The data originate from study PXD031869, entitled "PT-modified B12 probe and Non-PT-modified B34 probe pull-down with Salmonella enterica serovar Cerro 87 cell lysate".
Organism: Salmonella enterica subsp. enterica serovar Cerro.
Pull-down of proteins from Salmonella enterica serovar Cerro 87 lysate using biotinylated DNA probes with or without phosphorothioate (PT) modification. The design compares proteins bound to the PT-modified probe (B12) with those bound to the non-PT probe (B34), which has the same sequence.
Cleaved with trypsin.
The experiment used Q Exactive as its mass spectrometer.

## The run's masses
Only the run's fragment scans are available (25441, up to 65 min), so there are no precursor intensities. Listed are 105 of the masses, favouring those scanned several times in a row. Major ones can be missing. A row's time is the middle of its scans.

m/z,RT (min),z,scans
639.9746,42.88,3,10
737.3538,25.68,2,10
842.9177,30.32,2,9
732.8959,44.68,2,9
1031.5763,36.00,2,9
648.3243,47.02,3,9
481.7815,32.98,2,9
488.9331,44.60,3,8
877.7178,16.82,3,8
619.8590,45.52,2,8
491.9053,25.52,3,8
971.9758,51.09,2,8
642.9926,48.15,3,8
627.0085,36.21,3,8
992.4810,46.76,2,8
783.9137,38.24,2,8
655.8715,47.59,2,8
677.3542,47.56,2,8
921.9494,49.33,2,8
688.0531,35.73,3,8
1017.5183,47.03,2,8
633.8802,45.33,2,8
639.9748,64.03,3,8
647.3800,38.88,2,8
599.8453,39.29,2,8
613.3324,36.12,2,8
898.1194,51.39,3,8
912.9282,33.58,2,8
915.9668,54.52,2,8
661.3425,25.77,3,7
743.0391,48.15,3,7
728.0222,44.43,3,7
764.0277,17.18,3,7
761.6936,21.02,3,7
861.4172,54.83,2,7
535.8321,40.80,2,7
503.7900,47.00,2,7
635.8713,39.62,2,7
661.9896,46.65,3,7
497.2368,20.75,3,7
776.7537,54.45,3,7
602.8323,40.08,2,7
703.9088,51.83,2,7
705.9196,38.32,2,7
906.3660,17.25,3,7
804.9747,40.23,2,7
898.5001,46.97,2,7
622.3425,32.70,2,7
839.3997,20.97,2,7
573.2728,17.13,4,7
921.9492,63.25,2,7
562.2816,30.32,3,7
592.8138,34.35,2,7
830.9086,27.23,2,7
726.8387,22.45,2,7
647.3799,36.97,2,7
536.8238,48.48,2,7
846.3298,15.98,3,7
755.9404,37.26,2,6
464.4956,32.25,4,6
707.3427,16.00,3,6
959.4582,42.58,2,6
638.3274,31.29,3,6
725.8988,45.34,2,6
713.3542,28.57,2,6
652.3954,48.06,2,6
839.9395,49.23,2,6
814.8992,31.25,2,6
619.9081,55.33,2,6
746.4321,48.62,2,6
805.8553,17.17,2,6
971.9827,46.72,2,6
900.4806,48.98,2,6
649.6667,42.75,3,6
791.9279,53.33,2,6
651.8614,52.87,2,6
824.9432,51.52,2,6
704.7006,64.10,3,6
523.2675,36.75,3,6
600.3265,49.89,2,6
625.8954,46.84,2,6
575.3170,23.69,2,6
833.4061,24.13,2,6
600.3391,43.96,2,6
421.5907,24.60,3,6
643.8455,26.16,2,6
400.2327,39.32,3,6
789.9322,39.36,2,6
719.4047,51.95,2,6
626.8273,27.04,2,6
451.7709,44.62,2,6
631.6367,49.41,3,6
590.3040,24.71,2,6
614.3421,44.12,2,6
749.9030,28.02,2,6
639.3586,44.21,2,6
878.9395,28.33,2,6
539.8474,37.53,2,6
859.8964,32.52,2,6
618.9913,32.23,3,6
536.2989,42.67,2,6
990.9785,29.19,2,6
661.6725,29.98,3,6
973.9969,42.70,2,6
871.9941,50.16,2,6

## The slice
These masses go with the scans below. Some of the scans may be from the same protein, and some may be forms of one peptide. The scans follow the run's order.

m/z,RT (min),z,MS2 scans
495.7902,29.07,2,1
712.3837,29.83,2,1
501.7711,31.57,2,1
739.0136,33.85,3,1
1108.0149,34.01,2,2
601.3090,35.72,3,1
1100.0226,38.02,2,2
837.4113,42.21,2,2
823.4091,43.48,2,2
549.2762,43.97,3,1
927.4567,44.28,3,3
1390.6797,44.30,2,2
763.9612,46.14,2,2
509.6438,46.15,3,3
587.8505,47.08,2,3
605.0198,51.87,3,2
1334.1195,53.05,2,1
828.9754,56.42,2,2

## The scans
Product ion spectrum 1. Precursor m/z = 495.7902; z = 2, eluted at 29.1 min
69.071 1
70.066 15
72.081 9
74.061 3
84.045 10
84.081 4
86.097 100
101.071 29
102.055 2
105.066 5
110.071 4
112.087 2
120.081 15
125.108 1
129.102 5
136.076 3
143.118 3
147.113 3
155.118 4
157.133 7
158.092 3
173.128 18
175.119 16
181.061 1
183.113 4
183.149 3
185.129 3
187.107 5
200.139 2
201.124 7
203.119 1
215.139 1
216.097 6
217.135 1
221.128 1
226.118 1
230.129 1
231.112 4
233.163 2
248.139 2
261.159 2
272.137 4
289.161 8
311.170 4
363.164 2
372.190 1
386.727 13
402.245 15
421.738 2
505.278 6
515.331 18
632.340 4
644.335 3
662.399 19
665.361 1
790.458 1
Assigned peaks:
ion	m/z
y1+ +R	175.12
y2+ +N	289.16
y3+ +L	402.25
y4+ +L	515.33
y5+ +F	662.40
y6+ +Q	790.46
b2+ +LS	201.12
y1-NH3+	158.09
y2-NH3+	272.14
b2-H2O+	183.11
b3-H2O+	311.17
a2+	173.13
internal SQ	216.10
internal FL-CO	233.16
internal FL	261.16
internal SQF	363.16
immonium Q-NH3	84.05
immonium L/I	86.10
immonium Q	101.07
immonium R-NH3	112.09
immonium F	120.08
Likeliest peptide: LSQFLLNR
Conf.: 0.99

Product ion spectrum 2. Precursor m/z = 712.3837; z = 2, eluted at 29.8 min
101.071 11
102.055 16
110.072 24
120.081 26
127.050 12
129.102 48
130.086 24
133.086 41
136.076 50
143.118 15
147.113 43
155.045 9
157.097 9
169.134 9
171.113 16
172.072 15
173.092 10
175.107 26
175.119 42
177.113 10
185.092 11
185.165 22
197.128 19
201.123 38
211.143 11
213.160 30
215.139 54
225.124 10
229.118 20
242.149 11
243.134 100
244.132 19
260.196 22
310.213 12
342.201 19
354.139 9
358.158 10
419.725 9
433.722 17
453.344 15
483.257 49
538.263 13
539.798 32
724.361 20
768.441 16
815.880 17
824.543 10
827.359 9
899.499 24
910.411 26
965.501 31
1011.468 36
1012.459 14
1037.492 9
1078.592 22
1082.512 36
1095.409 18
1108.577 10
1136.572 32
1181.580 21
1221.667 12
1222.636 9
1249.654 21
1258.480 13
Assigned peaks:
ion	m/z
y2+ +VG	175.11
y8+	824.54
b2+ +GN	172.07
b8+	827.36
b10+ +PI	1037.49
b11+ +V	1136.57
b12+ +L	1249.65
y2-H2O+	157.10
b2-NH3+	155.05
a11+	1108.58
immonium E	102.06
Likeliest peptide: GNPSEDARPIVLVG
Conf.: 0.60
Other candidates: none of these - 0.40

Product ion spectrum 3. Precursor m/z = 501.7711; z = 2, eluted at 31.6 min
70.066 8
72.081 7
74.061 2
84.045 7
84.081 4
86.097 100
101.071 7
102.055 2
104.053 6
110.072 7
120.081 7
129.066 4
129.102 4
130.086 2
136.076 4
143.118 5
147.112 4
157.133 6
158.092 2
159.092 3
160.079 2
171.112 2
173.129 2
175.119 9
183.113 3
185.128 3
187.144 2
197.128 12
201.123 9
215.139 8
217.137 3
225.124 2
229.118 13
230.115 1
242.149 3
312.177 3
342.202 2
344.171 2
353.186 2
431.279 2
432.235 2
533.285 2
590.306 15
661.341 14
Assigned peaks:
ion	m/z
y1+ +R	175.12
y3+ +AW	432.24
y4+ +T	533.29
y5+ +G	590.31
y6+ +A	661.34
b2+ +LD	229.12
b3+ +I	342.20
y1-NH3+	158.09
y2-NH3+	344.17
a2+	201.12
internal AG-CO	101.07
internal AG	129.07
internal IA-CO	157.13
internal IA	185.13
internal AGT	230.12
internal IAG	242.15
immonium T	74.06
immonium L/I	86.10
immonium W	159.09
Likeliest peptide: LDIAGTAWR
Conf.: 0.99

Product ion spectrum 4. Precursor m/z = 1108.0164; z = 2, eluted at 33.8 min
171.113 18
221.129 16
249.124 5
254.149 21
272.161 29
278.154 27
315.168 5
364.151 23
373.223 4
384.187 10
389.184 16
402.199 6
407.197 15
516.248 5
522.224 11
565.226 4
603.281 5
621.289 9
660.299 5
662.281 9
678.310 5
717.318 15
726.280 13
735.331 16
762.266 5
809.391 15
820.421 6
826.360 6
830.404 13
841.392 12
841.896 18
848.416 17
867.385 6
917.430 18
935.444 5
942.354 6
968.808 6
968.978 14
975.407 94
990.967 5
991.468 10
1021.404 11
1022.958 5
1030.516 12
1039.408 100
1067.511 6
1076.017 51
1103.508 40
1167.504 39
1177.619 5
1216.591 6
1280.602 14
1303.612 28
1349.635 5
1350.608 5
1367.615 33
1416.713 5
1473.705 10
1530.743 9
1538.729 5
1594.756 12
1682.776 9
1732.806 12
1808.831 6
Assigned peaks:
ion	m/z
y2+ +MK	278.15
y3+ +E	407.20
y4+ +D	522.22
y6+ +GM[Oxidation]	726.28
y8+ +SE	942.35
y9+ +P	1039.41
y10+ +K	1167.50
y12+ +SI	1367.62
y15+ +GGI	1594.76
y16++ +S	841.39
y19++ +TFD	1022.96
b2+ +GL	171.11
b3+ +T	272.16
b6+ +FDS	621.29
b7+ +G	678.31
b8+ +G	735.33
b9+ +I	848.42
b10+ +S	935.44
b18+	1808.83
y3-H2O+	389.18
y6-CH4SO+	662.28
y9-CH4SO+	975.41
y9-H2O+	1021.40
y10-CH4SO+	1103.51
y11-CH4SO+	1216.59
y13-CH4SO+	1416.71
y15-CH4SO+	1530.74
y16-CH4SO++	809.39
y17-CH4SO+	1732.81
y19-CH4SO++	990.97
b3-H2O+	254.15
b5-H2O+	516.25
b6-H2O+	603.28
b7-H2O+	660.30
b8-H2O+	717.32
b9-H2O+	830.40
b10-H2O+	917.43
b11-H2O+	1030.52
a9+	820.42
parent-CH4SO++	1076.02
internal TF-CO	221.13
internal TF	249.12
internal SGGI	315.17
internal TFD	364.15
y16++ M+1	841.90
y19-CH4SO++ M+1	991.47
Likeliest peptide: GLTFDSGGISIKPSEGM[Oxidation]DEMK
Conf.: 0.99

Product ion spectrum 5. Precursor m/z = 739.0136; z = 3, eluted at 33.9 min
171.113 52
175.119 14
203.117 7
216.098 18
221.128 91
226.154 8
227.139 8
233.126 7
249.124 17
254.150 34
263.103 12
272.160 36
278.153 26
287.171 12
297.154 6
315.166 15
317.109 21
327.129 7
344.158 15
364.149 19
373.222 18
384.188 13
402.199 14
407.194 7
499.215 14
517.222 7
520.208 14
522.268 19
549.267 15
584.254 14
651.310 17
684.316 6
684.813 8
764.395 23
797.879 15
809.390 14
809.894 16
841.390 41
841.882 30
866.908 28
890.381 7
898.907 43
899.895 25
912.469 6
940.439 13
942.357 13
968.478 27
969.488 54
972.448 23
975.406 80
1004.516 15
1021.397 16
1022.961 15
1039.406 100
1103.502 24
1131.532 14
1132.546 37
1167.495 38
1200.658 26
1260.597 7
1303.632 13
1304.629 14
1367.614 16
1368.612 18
The same neutral mass as scan 4, in a different charge state and at about the same time. Shared peaks include that scan's y2+, y3+, y8+, y9+, y10+, y12+, y16++ and y19++.
Assigned peaks:
ion	m/z
y2+ +MK	278.15
y3+ +E	407.19
y8+	942.36
y9+ +P	1039.41
y9++	520.21
y10+ +K	1167.50
y10++	584.25
y12+ +SI	1367.61
y12++	684.32
y15++ +GGI	797.88
y16++ +S	841.39
y17++ +D	898.91
y18++ +F	972.45
y19++ +T	1022.96
b2+ +GL	171.11
b3+ +T	272.16
y9-CH4SO+	975.41
y9-H2O+	1021.40
y10-CH4SO+	1103.50
y16-CH4SO++	809.39
y17-CH4SO++	866.91
y17-NH3++	890.38
y18-CH4SO++	940.44
b3-H2O+	254.15
internal SGGI	315.17
internal DSGG	317.11
internal TFD	364.15
y12++ M+1	684.81
y16-CH4SO++ M+1	809.89
y12+ M+1	1368.61
Likeliest peptide: GLTFDSGGISIKPSEGM[Oxidation]DEMK
Conf.: 0.99
Probable second peptide in the scan: TNQYGFLESPYR, 2+, precursor 737.85. Ions: y1+ 175.12, b2+ 216.10, b3+ 344.16, y4+ 522.27, y5+ 651.31, y6+ 764.40, y8+ 968.48

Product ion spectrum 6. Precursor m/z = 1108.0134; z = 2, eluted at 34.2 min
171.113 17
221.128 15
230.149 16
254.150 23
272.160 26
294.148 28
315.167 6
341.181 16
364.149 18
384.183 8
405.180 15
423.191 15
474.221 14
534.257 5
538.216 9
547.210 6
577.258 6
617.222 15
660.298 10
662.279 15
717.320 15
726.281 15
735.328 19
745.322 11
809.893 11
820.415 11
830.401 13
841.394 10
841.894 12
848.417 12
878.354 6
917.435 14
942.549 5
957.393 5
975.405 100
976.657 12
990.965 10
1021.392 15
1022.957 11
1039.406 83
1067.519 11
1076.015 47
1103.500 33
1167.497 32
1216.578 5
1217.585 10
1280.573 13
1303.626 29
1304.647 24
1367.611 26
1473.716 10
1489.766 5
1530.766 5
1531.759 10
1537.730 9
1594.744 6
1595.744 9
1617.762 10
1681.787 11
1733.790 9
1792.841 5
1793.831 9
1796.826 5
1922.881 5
Same precursor as scan 4 and at about the same time. A modification may sit on another residue here, which would move the fragments between the two sites. Recurring here: that scan's b9+, y6+, y9+, y10+, y12+, y15+, y16++ and y19++.
Assigned peaks:
ion	m/z
y2+ +M[Oxidation]K	294.15
y3+ +E	423.19
y4+ +D	538.22
y6+ +GM	726.28
y9+ +PSE	1039.41
y10+ +K	1167.50
y11+ +I	1280.57
y12+ +S	1367.61
y14+ +GI	1537.73
y15+ +G	1594.74
y16+ +S	1681.79
y16++	841.39
y17+ +D	1796.83
y19++ +TF	1022.96
b2+ +GL	171.11
b3+ +T	272.16
b5+ +FD	534.26
b8+ +SGG	735.33
b9+ +I	848.42
b15+	1489.77
b18+ +GMD	1792.84
y2-CH4SO+	230.15
y3-H2O+	405.18
y4-CH4SO+	474.22
y6-CH4SO+	662.28
y8-CH4SO+	878.35
y9-CH4SO+	975.41
y9-H2O+	1021.39
y10-CH4SO+	1103.50
y12-CH4SO+	1303.63
y14-CH4SO+	1473.72
y19-CH4SO++	990.97
b3-H2O+	254.15
b7-H2O+	660.30
b8-H2O+	717.32
b9-H2O+	830.40
b10-H2O+	917.44
a9+	820.42
parent-CH4SO++	1076.02
internal SGGI	315.17
internal TFD	364.15
internal PSEGMD	617.22
y16++ M+1	841.89
y15+ M+1	1595.74
b18+ M+1	1793.83
Likeliest peptide: GLTFDSGGISIKPSEGMDEM[Oxidation]K
Conf.: 0.99

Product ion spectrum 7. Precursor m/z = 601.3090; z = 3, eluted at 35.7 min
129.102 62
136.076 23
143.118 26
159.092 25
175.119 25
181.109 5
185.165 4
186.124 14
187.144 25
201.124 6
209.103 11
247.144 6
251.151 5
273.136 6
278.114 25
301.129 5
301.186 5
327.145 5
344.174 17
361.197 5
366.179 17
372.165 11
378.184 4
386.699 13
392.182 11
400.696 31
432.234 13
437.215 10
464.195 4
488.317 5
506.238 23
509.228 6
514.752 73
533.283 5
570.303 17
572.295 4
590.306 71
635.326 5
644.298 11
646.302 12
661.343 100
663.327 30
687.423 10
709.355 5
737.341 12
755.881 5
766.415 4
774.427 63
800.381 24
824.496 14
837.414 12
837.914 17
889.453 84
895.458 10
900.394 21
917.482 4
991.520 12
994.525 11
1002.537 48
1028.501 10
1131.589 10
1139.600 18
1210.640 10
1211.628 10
Compared with scan 3, the neutral mass is about 799.38 Da heavier. Shared peaks include scan 3's y1+, y3+, y4+, y5+ and y6+. Moved by the same mass: that scan's b2+ to 1028.50 (b8+ here).
Assigned peaks:
ion	m/z
y1+ +R	175.12
y2+ +W	361.20
y3+ +A	432.23
y4+ +T	533.28
y5+ +G	590.31
y6+ +A	661.34
y7+ +I	774.43
y8+ +D	889.45
y9+ +L	1002.54
y10+ +H	1139.60
y10++	570.30
y11+ +A	1210.64
y13++ +NW	755.88
y14++ +Y	837.41
b5+	663.33
b6+ +H	800.38
b6++	400.70
b8+ +LD	1028.50
b8++	514.75
b11++ +IAG	635.33
y2-NH3+	344.17
y5-H2O+	572.30
b5-NH3+	646.30
b6-NH3++	392.18
b7-H2O+	895.46
b8-NH3++	506.24
internal AH-CO	181.11
internal AH	209.10
internal HL	251.15
internal NW-CO	273.14
internal YN	278.11
internal NW	301.13
internal HLD	366.18
internal NWA	372.17
internal AHLD	437.22
internal YNW	464.20
internal NWAH	509.23
immonium Y	136.08
immonium W	159.09
y14++ M+1	837.91
Likeliest peptide: KYNWAHLDIAGTAWR
Conf.: 0.99

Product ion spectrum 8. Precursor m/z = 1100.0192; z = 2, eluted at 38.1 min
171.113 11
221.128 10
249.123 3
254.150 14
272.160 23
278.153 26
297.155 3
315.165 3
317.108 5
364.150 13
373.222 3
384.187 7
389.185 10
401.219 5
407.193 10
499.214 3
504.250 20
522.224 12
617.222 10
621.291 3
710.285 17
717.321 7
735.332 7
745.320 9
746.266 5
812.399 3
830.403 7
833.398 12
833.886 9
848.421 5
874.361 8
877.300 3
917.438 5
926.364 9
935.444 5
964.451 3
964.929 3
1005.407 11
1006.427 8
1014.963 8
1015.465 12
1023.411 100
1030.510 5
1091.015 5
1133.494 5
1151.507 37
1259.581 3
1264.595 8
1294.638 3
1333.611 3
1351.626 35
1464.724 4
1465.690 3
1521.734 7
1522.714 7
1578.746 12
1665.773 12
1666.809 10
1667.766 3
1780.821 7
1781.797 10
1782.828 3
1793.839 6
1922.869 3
Relative to scan 6, the neutral mass is about 15.99 Da lighter. Shared peaks include that scan's b2+, b3+, b8+ and b9+. Shifted by that mass: that scan's y2+ to 278.15, y3+ to 407.19, y4+ to 522.22, y6+ to 710.29, y9+ to 1023.41.
Assigned peaks:
ion	m/z
y2+ +MK	278.15
y3+ +E	407.19
y4+ +D	522.22
y6+ +GM	710.29
y8+ +SE	926.36
y9+ +P	1023.41
y10+ +K	1151.51
y11+ +I	1264.60
y12+ +S	1351.63
y13+ +I	1464.72
y14+ +G	1521.73
y15+ +G	1578.75
y16+ +S	1665.77
y16++	833.40
y17+ +D	1780.82
y18++ +F	964.45
y19++ +T	1014.96
b2+ +GL	171.11
b3+ +T	272.16
b6+ +FDS	621.29
b8+ +GG	735.33
b9+ +I	848.42
b10+ +S	935.44
y3-H2O+	389.19
y9-H2O+	1005.41
y10-H2O+	1133.49
y12-H2O+	1333.61
b3-H2O+	254.15
b4-H2O+	401.22
b8-H2O+	717.32
b9-H2O+	830.40
b10-H2O+	917.44
b11-H2O+	1030.51
parent-H2O++	1091.02
internal TF-CO	221.13
internal TF	249.12
internal SGGI	315.17
internal DSGG	317.11
internal TFD	364.15
internal PSEGMD	617.22
y19++ M+1	1015.47
Likeliest peptide: GLTFDSGGISIKPSEGMDEMK
Conf.: 0.99

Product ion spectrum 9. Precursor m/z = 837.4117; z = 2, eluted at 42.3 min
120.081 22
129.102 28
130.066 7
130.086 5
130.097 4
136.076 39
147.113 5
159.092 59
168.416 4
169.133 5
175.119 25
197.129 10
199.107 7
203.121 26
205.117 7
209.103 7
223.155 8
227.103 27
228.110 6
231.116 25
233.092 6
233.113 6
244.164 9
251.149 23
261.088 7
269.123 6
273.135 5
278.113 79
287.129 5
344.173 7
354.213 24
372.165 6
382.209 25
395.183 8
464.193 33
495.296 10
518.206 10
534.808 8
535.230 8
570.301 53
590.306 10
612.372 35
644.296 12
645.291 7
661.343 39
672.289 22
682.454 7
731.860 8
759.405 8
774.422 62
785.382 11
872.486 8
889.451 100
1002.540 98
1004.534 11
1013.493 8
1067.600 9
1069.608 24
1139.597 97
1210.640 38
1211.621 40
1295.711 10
Compared with scan 7, the neutral mass is about 128.10 Da lighter. The peaks in common include scan 7's y5+, y6+, y7+, y8+, y9+, y10+, y10++ and y11+. Shifted by that mass: scan 7's b5+ to 535.23 (b4+ here), b6+ to 672.29 (b5+ here).
Assigned peaks:
ion	m/z
y1+ +R	175.12
y5+	590.31
y6+ +A	661.34
y7+ +I	774.42
y8+ +D	889.45
y9+ +L	1002.54
y10+ +H	1139.60
y10++	570.30
y11+ +A	1210.64
b2+ +YN	278.11
b3+ +W	464.19
b4+ +A	535.23
b5+ +H	672.29
b6+ +L	785.38
b8+ +DI	1013.49
y2-NH3+	344.17
b2-NH3+	261.09
b4-NH3+	518.21
a5+	644.30
internal AH	209.10
internal HL-CO	223.16
internal HL	251.15
internal NWA	372.17
internal WAH	395.18
immonium Y	136.08
immonium W	159.09
Likeliest peptide: YNWAHLDIAGTAWR
Conf.: 0.99

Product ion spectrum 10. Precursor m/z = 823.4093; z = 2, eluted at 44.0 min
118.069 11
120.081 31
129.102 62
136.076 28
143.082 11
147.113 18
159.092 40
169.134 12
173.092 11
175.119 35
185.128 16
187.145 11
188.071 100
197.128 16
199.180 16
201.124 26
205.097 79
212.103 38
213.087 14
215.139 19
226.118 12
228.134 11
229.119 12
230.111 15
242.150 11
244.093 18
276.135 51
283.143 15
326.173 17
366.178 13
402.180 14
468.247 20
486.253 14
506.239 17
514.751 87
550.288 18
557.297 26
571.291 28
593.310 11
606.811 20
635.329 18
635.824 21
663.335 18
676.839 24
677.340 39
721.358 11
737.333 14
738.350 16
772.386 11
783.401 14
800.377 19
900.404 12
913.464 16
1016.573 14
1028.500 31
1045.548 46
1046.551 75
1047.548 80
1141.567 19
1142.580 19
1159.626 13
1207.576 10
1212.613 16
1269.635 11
Compared with scan 7, the neutral mass is about 156.10 Da lighter. Recurring here: that scan's b5+, b6+, b8+, b8++ and b11++. Shifted by that mass: scan 7's y2+ to 205.10 (y1+ here), y3+ to 276.14 (y2+ here).
Assigned peaks:
ion	m/z
y1+ +W	205.10
y2+ +A	276.14
b5+	663.34
b6+ +H	800.38
b7+ +L	913.46
b8+ +D	1028.50
b8++	514.75
b9+ +I	1141.57
b9++	571.29
b10+ +A	1212.61
b10++	606.81
b11+ +G	1269.64
b11++	635.33
b13++ +TA	721.36
b8-NH3++	506.24
b12-H2O++	676.84
b12-NH3++	677.34
a6+	772.39
internal AGT-H2O	212.10
internal AGT	230.11
internal IAG	242.15
internal HLD	366.18
immonium Y	136.08
immonium W	159.09
b9+ M+1	1142.58
Likeliest peptide: KYNWAHLDIAGTAW
Conf.: 0.99

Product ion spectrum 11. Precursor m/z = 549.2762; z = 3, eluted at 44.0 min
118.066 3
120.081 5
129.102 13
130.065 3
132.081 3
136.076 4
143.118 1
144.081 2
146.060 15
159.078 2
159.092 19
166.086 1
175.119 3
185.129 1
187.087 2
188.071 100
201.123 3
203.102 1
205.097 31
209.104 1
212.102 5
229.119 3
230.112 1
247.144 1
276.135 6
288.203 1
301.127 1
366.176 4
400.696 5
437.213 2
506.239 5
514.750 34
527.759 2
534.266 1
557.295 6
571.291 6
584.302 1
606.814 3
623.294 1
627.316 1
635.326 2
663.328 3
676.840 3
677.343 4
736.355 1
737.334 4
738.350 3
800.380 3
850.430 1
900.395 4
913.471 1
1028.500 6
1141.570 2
Same neutral mass as scan 10, in a different charge state and at about the same time. Shared peaks include scan 10's b8+, b8++, b9+, b9++, b10++, b11++, y1+ and y2+.
Assigned peaks:
ion	m/z
y1+ +W	205.10
y2+ +A	276.14
b5+	663.33
b6+ +H	800.38
b6++	400.70
b7+ +L	913.47
b8+ +D	1028.50
b8++	514.75
b9+ +I	1141.57
b9++	571.29
b10++ +A	606.81
b11++ +G	635.33
y1-H2O+	187.09
b8-NH3++	506.24
b12-H2O++	676.84
b12-NH3++	677.34
internal GT	159.08
internal IA	185.13
internal LD-CO	201.12
internal AH	209.10
internal AGT-H2O	212.10
internal LD	229.12
internal AGT	230.11
internal HLD	366.18
internal AHLD	437.21
immonium Y	136.08
immonium W	159.09
Likeliest peptide: KYNWAHLDIAGTAW
Conf.: 0.99

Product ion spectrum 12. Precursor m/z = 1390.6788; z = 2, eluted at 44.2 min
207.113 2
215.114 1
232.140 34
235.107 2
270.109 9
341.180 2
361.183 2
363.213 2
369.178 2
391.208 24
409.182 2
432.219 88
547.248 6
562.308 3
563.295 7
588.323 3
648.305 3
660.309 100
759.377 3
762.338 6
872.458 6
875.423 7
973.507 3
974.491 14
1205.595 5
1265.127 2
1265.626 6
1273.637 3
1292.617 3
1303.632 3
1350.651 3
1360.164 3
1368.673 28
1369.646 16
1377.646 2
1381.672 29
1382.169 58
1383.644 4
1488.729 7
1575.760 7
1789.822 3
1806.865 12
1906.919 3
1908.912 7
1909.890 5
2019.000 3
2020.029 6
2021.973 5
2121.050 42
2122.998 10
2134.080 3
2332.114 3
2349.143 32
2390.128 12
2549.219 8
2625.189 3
Assigned peaks:
ion	m/z
y2+ +GR	232.14
y3+ +E	361.18
y4+ +A	432.22
y5+ +D	547.25
y7+ +NT	762.34
y8+ +L	875.42
y9+ +V	974.49
y12+ +TVE	1303.63
y14+ +GQ	1488.73
y15+ +S	1575.76
y18+ +TTM	1908.91
y19+ +L	2021.97
y20+ +V	2121.05
y23+ +PGD	2390.13
y24++ +R	1273.64
b2+ +AY	235.11
b3+ +R	391.21
b6+ +PGD	660.31
b7+ +V	759.38
b8+ +L	872.46
b9+ +T	973.51
b11+ +TM	1205.60
b12+ +S	1292.62
b17+	1806.87
b19+ +VL	2019.00
b22+ +NTD	2349.14
b24+ +AE	2549.22
y2-NH3+	215.11
y24-NH3++	1265.13
b17-NH3+	1789.82
b22-NH3+	2332.11
a2+	207.11
a3+	363.21
parent-H2O++	1381.67
parent-NH3++	1382.17
internal PGD	270.11
internal PGDV	369.18
y24-NH3++ M+1	1265.63
Likeliest peptide: AYRPGDVLTTMSGQTVEVLNTDAEGR
Conf.: 0.99

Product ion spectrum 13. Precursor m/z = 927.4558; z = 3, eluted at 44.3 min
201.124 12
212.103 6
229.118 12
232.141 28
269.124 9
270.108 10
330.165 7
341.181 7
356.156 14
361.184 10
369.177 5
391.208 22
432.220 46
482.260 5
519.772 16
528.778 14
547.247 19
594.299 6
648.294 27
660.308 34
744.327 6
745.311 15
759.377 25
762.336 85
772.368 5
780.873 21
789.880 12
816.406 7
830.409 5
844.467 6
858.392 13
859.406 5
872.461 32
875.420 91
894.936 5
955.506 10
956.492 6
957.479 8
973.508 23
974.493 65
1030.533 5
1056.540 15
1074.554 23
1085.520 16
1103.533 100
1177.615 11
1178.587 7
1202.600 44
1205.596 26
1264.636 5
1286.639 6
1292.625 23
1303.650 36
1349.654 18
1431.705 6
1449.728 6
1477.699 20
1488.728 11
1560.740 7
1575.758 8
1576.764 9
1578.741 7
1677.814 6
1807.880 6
The same neutral mass as scan 12, in a different charge state and at about the same time. The peaks in common include scan 12's y4+, y5+, y7+, y8+, y9+, y12+, y14+ and y15+.
Assigned peaks:
ion	m/z
y2+ +GR	232.14
y3+ +E	361.18
y4+ +A	432.22
y5+ +D	547.25
y6+ +T	648.29
y7+ +N	762.34
y8+ +L	875.42
y9+ +V	974.49
y10+ +E	1103.53
y11+ +V	1202.60
y12+ +T	1303.65
y13+ +Q	1431.71
y14+ +G	1488.73
y15+ +S	1575.76
b3+ +AYR	391.21
b6+ +PGD	660.31
b7+ +V	759.38
b8+ +L	872.46
b9+ +T	973.51
b10+ +T	1074.55
b11+ +M	1205.60
b12+ +S	1292.63
b13+ +G	1349.65
b14+ +Q	1477.70
b15++ +T	789.88
b16+ +V	1677.81
y7-H2O+	744.33
y7-NH3+	745.31
y8-NH3+	858.39
y10-H2O+	1085.52
b9-H2O+	955.51
b10-H2O+	1056.54
b10-H2O++	528.78
b11-H2O++	594.30
b15-H2O+	1560.74
b15-H2O++	780.87
b16-H2O++	830.41
b17-H2O++	894.94
a8+	844.47
a12+	1264.64
internal TV	201.12
internal VE	229.12
internal PGD	270.11
internal TVE	330.17
internal PGDV	369.18
internal PGDVL	482.26
y15+ M+1	1576.76
Likeliest peptide: AYRPGDVLTTMSGQTVEVLNTDAEGR
Conf.: 0.99

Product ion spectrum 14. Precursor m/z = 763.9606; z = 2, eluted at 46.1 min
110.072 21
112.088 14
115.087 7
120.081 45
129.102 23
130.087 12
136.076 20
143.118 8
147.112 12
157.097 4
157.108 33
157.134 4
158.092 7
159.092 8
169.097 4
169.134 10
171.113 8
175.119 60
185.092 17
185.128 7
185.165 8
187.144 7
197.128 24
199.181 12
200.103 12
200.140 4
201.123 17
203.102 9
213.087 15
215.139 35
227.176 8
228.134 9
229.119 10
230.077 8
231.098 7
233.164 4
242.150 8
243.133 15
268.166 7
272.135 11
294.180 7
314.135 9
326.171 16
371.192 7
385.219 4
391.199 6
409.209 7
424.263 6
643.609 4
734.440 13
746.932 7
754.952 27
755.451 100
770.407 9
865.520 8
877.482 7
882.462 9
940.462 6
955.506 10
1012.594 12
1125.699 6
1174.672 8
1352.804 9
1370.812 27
Assigned peaks:
ion	m/z
y1+ +R	175.12
y7+	877.48
y10+ +ALL	1174.67
y12+ +PV	1370.81
b4+	424.26
b8+	865.52
b9+ +F	1012.59
b10+ +L	1125.70
b12+ +LN	1352.80
y1-H2O+	157.11
y1-NH3+	158.09
y2-NH3+	272.14
y3-NH3+	385.22
parent-H2O++	754.95
parent-NH3++	755.45
internal PVA	268.17
immonium R-NH3	112.09
immonium F	120.08
Likeliest peptide: RPVALLSQFLLNR
Conf.: 0.99

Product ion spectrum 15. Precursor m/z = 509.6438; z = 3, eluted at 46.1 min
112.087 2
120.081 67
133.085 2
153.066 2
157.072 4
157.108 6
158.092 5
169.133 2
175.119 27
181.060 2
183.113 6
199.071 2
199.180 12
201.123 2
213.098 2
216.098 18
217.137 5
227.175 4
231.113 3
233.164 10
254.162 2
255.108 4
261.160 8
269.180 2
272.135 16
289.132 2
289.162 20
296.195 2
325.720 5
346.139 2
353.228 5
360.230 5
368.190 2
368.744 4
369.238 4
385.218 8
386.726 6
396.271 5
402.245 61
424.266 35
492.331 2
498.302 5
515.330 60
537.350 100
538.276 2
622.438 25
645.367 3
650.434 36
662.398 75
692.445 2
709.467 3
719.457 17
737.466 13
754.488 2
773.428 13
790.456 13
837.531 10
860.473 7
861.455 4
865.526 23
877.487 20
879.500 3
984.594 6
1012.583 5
The same neutral mass as scan 14, at another charge and at about the same time. Recurring here: scan 14's b4+, b8+, y1+ and y7+.
Assigned peaks:
ion	m/z
y1+ +R	175.12
y2+ +N	289.16
y3+ +L	402.25
y4+ +L	515.33
y5+ +F	662.40
y6+ +Q	790.46
y7+ +S	877.49
b2+ +RP	254.16
b3+ +V	353.23
b4+ +A	424.27
b5+ +L	537.35
b5++	269.18
b6+ +L	650.43
b6++	325.72
b7+ +S	737.47
b7++	369.24
b8+ +Q	865.53
y1-H2O+	157.11
y1-NH3+	158.09
y2-NH3+	272.14
y3-NH3+	385.22
y4-NH3+	498.30
y5-NH3+	645.37
y6-NH3+	773.43
b7-H2O+	719.46
b7-H2O++	360.23
a4+	396.27
a6+	622.44
a7+	709.47
a8+	837.53
internal LS-H2O	183.11
internal LL-CO	199.18
internal LS	201.12
internal SQ	216.10
internal LL	227.18
internal FL-CO	233.16
internal FL	261.16
immonium R-NH3	112.09
immonium F	120.08
Likeliest peptide: RPVALLSQFLLNR
Conf.: 0.99

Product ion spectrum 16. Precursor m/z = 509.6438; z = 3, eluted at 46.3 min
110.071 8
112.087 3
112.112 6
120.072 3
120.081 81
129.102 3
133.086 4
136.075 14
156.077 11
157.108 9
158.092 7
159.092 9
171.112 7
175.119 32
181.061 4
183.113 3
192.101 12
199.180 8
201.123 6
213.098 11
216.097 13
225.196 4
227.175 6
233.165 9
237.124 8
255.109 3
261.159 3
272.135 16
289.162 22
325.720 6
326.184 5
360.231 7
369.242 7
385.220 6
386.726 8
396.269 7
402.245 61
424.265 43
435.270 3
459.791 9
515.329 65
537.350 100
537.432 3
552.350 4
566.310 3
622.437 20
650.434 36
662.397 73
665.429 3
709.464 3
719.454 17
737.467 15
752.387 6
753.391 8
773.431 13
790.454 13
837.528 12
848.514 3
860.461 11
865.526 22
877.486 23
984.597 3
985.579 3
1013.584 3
Same precursor as scan 15 and at about the same time. Shared peaks include scan 15's b8+, y1+, y2+, y3+, y4+, y5+, y6+ and y7+.
Assigned peaks:
ion	m/z
y1+ +R	175.12
y2+ +N	289.16
y3+ +L	402.25
y4+ +L	515.33
y5+ +F	662.40
y6+ +Q	790.45
y7+ +S	877.49
b4+	424.27
b5+ +L	537.35
b6+ +L	650.43
b6++	325.72
b7+ +S	737.47
b8+ +Q	865.53
y1-H2O+	157.11
y1-NH3+	158.09
y2-NH3+	272.14
y3-NH3+	385.22
y6-NH3+	773.43
y7-NH3+	860.46
b7-H2O+	719.45
b7-H2O++	360.23
a4+	396.27
a6+	622.44
a8+	837.53
internal VA	171.11
internal LS-H2O	183.11
internal LL-CO	199.18
internal LS	201.12
internal SQ	216.10
internal LL	227.18
internal FL-CO	233.17
internal FL	261.16
immonium R-NH3	112.09
immonium F	120.08
Likeliest peptide: RPVALLSQFLLNR
Conf.: 0.99

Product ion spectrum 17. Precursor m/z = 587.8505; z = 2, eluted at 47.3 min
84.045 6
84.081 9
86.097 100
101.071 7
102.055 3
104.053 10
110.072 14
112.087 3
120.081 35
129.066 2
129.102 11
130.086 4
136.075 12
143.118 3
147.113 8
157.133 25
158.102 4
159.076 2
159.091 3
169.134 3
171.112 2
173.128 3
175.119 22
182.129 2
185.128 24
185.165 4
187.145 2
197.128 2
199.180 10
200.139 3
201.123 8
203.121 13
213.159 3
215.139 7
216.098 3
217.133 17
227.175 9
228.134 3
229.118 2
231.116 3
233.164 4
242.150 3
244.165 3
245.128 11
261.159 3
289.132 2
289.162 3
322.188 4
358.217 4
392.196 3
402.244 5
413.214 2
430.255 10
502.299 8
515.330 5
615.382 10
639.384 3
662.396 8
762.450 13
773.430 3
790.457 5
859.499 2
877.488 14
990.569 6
Compared with scan 1, the neutral mass is about 184.12 Da heavier. The peaks in common include that scan's y1+, y2+, y3+, y4+, y5+ and y6+.
Assigned peaks:
ion	m/z
y1+ +R	175.12
y2+ +N	289.16
y3+ +L	402.24
y4+ +L	515.33
y5+ +F	662.40
y6+ +Q	790.46
y7+ +S	877.49
y8+ +L	990.57
b2+ +AL	185.13
y6-NH3+	773.43
a2+	157.13
internal LS-CO	173.13
internal LL-CO	199.18
internal LN-CO	200.14
internal LS	201.12
internal SQ	216.10
internal LL	227.18
internal LN	228.13
internal FL-CO	233.16
internal FL	261.16
internal QFLL	502.30
immonium Q-NH3	84.05
immonium L/I	86.10
immonium Q	101.07
immonium R-NH3	112.09
immonium F	120.08
Likeliest peptide: ALLSQFLLNR
Conf.: 0.99

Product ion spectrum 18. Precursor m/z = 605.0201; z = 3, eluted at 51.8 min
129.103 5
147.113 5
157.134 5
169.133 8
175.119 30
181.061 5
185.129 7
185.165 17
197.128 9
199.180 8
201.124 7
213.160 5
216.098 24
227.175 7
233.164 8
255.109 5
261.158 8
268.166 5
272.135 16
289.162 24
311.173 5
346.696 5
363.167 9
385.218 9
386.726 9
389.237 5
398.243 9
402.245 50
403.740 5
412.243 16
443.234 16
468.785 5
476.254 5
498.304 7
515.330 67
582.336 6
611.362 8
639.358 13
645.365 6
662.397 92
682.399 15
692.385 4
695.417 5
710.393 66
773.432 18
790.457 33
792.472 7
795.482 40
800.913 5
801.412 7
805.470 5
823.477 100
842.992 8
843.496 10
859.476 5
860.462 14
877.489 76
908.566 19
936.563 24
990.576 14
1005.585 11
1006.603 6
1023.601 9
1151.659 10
Against scan 15, this peptide measures about 286.13 Da heavier. Recurring here: that scan's y1+, y2+, y3+, y4+, y5+, y6+ and y7+. Moved by the same mass, divided by the ion's charge: that scan's b3+ to 639.36 (b7+ here), b4+ to 710.39 (b8+ here), b5+ to 823.48 (b9+ here), b5++ to 412.24 (b9++ here), b6+ to 936.56 (b10+ here).
Assigned peaks:
ion	m/z
y1+ +R	175.12
y2+ +N	289.16
y3+ +L	402.25
y4+ +L	515.33
y5+ +F	662.40
y6+ +Q	790.46
y7+ +S	877.49
y8+ +L	990.58
y14++	792.47
y15++ +T	842.99
b5+	443.23
b7+ +PV	639.36
b8+ +A	710.39
b9+ +L	823.48
b9++	412.24
b10+ +L	936.56
b10++	468.79
b11+ +S	1023.60
b12+ +Q	1151.66
y2-NH3+	272.14
y3-NH3+	385.22
y4-NH3+	498.30
y6-NH3+	773.43
y7-H2O+	859.48
y7-NH3+	860.46
b8-H2O+	692.39
b8-H2O++	346.70
b9-H2O+	805.47
b11-H2O+	1005.59
a7+	611.36
a8+	682.40
a9+	795.48
a10+	908.57
internal AL-CO	157.13
internal PV-CO	169.13
internal AL	185.13
internal PV	197.13
internal LL-CO	199.18
internal LS	201.12
internal SQ	216.10
internal LL	227.18
internal FL-CO	233.16
internal FL	261.16
internal PVA	268.17
internal SQF	363.17
y15++ M+1	843.50
Likeliest peptide: GATGRPVALLSQFLLNR
Conf.: 0.99

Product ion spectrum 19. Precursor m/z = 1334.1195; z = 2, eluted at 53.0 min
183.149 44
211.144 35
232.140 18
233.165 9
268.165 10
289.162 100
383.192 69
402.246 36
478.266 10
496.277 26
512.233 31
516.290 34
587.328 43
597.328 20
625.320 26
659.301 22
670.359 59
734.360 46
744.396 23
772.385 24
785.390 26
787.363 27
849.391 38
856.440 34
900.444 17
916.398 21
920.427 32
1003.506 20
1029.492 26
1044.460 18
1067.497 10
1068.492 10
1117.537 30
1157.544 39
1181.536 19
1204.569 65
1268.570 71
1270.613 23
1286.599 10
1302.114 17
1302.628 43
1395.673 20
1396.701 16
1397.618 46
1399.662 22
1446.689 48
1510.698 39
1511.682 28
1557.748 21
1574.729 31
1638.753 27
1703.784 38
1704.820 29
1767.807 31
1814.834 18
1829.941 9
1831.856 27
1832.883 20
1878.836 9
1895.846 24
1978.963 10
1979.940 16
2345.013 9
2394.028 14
Assigned peaks:
ion	m/z
y2+ +GR	232.14
y3+ +G	289.16
y4+ +I	402.25
y5+ +N	516.29
y6+ +A	587.33
y7+ +M[Oxidation]	734.36
y8+ +D	849.39
y9+ +A	920.43
y10+ +F	1067.50
y11+ +N	1181.54
y12+ +S	1268.57
y13+ +E	1397.62
y14+ +L	1510.70
y15+ +Q	1638.75
y16+ +E	1767.81
y17+ +Q	1895.85
b2+ +LP	211.14
b5+ +LGD	496.28
b6+ +E	625.32
b7+ +F	772.39
b8+ +Q	900.44
b9+ +E	1029.49
b10+ +Q	1157.54
b12+ +LE	1399.66
y7-CH4SO+	670.36
y8-CH4SO+	785.39
y11-CH4SO+	1117.54
y12-CH4SO+	1204.57
y14-CH4SO+	1446.69
y17-CH4SO+	1831.86
y17-NH3+	1878.84
b5-H2O+	478.27
a2+	183.15
a6+	597.33
a7+	744.40
internal PLG	268.17
internal PLGD	383.19
internal PLGDE	512.23
internal PLGDEF	659.30
y10+ M+1	1068.49
Likeliest peptide: LPLGDEFQEQLESNFADM[Oxidation]ANIGGR
Conf.: 0.99

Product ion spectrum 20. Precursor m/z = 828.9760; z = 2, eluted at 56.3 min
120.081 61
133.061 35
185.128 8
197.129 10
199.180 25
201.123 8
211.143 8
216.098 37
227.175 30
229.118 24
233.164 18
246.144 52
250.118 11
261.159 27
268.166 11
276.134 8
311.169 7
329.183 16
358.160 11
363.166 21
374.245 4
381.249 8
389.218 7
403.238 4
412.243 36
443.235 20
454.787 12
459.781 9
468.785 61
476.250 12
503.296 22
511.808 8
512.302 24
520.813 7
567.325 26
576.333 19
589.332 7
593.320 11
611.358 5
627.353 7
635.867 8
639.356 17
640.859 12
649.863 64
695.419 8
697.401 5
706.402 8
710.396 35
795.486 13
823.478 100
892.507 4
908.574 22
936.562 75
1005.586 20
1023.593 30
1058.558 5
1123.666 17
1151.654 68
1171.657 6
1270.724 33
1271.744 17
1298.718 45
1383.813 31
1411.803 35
Relative to scan 18, the neutral mass is about 156.10 Da lighter. Recurring here: scan 18's b7+, b8+, b9+, b9++, b10+, b10++, b11+ and b12+. Moved by the same mass: that scan's y2+ to 133.06 (y1+ here), y3+ to 246.14 (y2+ here).
Assigned peaks:
ion	m/z
y1+ +N	133.06
y2+ +L	246.14
b5+	443.24
b7+ +PV	639.36
b8+ +A	710.40
b9+ +L	823.48
b9++	412.24
b10+ +L	936.56
b10++	468.79
b11+ +S	1023.59
b11++	512.30
b12+ +Q	1151.65
b12++	576.33
b13+ +F	1298.72
b13++	649.86
b14+ +L	1411.80
b14++	706.40
y2-NH3+	229.12
b9-H2O++	403.24
b10-H2O++	459.78
b11-H2O+	1005.59
b11-H2O++	503.30
b12-H2O++	567.33
b13-H2O++	640.86
b14-H2O++	697.40
a7+	611.36
a9+	795.49
a13+	1270.72
a14+	1383.81
internal AL	185.13
internal PV	197.13
internal LL-CO	199.18
internal LS	201.12
internal SQ	216.10
internal LL	227.18
internal FL-CO	233.16
internal FL	261.16
internal PVA	268.17
internal QF	276.13
internal LSQ-H2O	311.17
internal LSQ	329.18
internal SQF	363.17
internal FLL	374.25
internal PVAL	381.25
internal QFL	389.22
internal LSQF	476.25
immonium F	120.08
Likeliest peptide: GATGRPVALLSQFLLN
Conf.: 0.99

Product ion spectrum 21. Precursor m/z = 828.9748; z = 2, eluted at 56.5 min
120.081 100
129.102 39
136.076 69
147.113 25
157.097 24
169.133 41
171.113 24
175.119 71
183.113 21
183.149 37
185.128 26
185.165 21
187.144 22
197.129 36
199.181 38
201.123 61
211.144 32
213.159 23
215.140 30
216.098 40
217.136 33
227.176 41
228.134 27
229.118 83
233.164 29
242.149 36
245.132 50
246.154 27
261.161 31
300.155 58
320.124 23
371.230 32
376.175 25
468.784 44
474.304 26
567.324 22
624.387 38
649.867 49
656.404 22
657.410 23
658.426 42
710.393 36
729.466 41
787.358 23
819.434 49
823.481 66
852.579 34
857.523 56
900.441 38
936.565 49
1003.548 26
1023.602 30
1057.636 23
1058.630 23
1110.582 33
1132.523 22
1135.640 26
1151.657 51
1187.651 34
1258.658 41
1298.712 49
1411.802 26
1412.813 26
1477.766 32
Same precursor as scan 20 and at about the same time. Shared peaks include that scan's b9+, b10+, b10++, b11+, b12+, b13+, b13++ and b14+.
Assigned peaks:
ion	m/z
b8+	710.39
b9+ +L	823.48
b10+ +L	936.57
b10++	468.78
b11+ +S	1023.60
b12+ +Q	1151.66
b13+ +F	1298.71
b13++	649.87
b14+ +L	1411.80
y2-H2O+	228.13
y2-NH3+	229.12
b12-H2O++	567.32
immonium F	120.08
b14+ M+1	1412.81
Likeliest peptide: GATGRPVALLSQFLLN
Conf.: 0.85
Other candidates: none of these - 0.15

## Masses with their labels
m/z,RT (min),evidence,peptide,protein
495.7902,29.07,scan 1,LSQFLLNR,pepA
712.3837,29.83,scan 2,GNPSEDARPIVLVG (uncertain),"pepA, if the peptide is right"
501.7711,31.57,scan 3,LDIAGTAWR,pepA
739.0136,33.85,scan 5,GLTFDSGGISIKPSEGM[Oxidation]DEMK,pepA
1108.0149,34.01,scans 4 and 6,GLTFDSGGISIKPSEGMDEM[Oxidation]K,pepA
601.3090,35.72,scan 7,KYNWAHLDIAGTAWR,pepA
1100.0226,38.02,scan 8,GLTFDSGGISIKPSEGMDEMK,pepA
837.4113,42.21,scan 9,YNWAHLDIAGTAWR,pepA
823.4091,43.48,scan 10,KYNWAHLDIAGTAW,pepA
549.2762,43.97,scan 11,KYNWAHLDIAGTAW,pepA
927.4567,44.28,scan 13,AYRPGDVLTTMSGQTVEVLNTDAEGR,pepA
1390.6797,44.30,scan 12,AYRPGDVLTTMSGQTVEVLNTDAEGR,pepA
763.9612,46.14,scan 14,RPVALLSQFLLNR,pepA
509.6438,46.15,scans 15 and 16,RPVALLSQFLLNR,pepA
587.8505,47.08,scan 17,ALLSQFLLNR,pepA
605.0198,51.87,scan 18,GATGRPVALLSQFLLNR,pepA
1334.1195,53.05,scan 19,LPLGDEFQEQLESNFADM[Oxidation]ANIGGR,pepA
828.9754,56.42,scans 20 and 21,GATGRPVALLSQFLLN,pepA

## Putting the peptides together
- Scans 1, 3, 4, 5, 6, 7, 8, 9, 10, 11, 12, 13, 14, 15, 16, 17, 18, 19, 20 and 21: 12 peptides of Probable cytosol aminopeptidase (pepA, Q8ZK29). These scans cover residues 271-291, 331-356, 420-443, 460-474 and 480-496 of its 503 residues. Scan 2 may belong here too.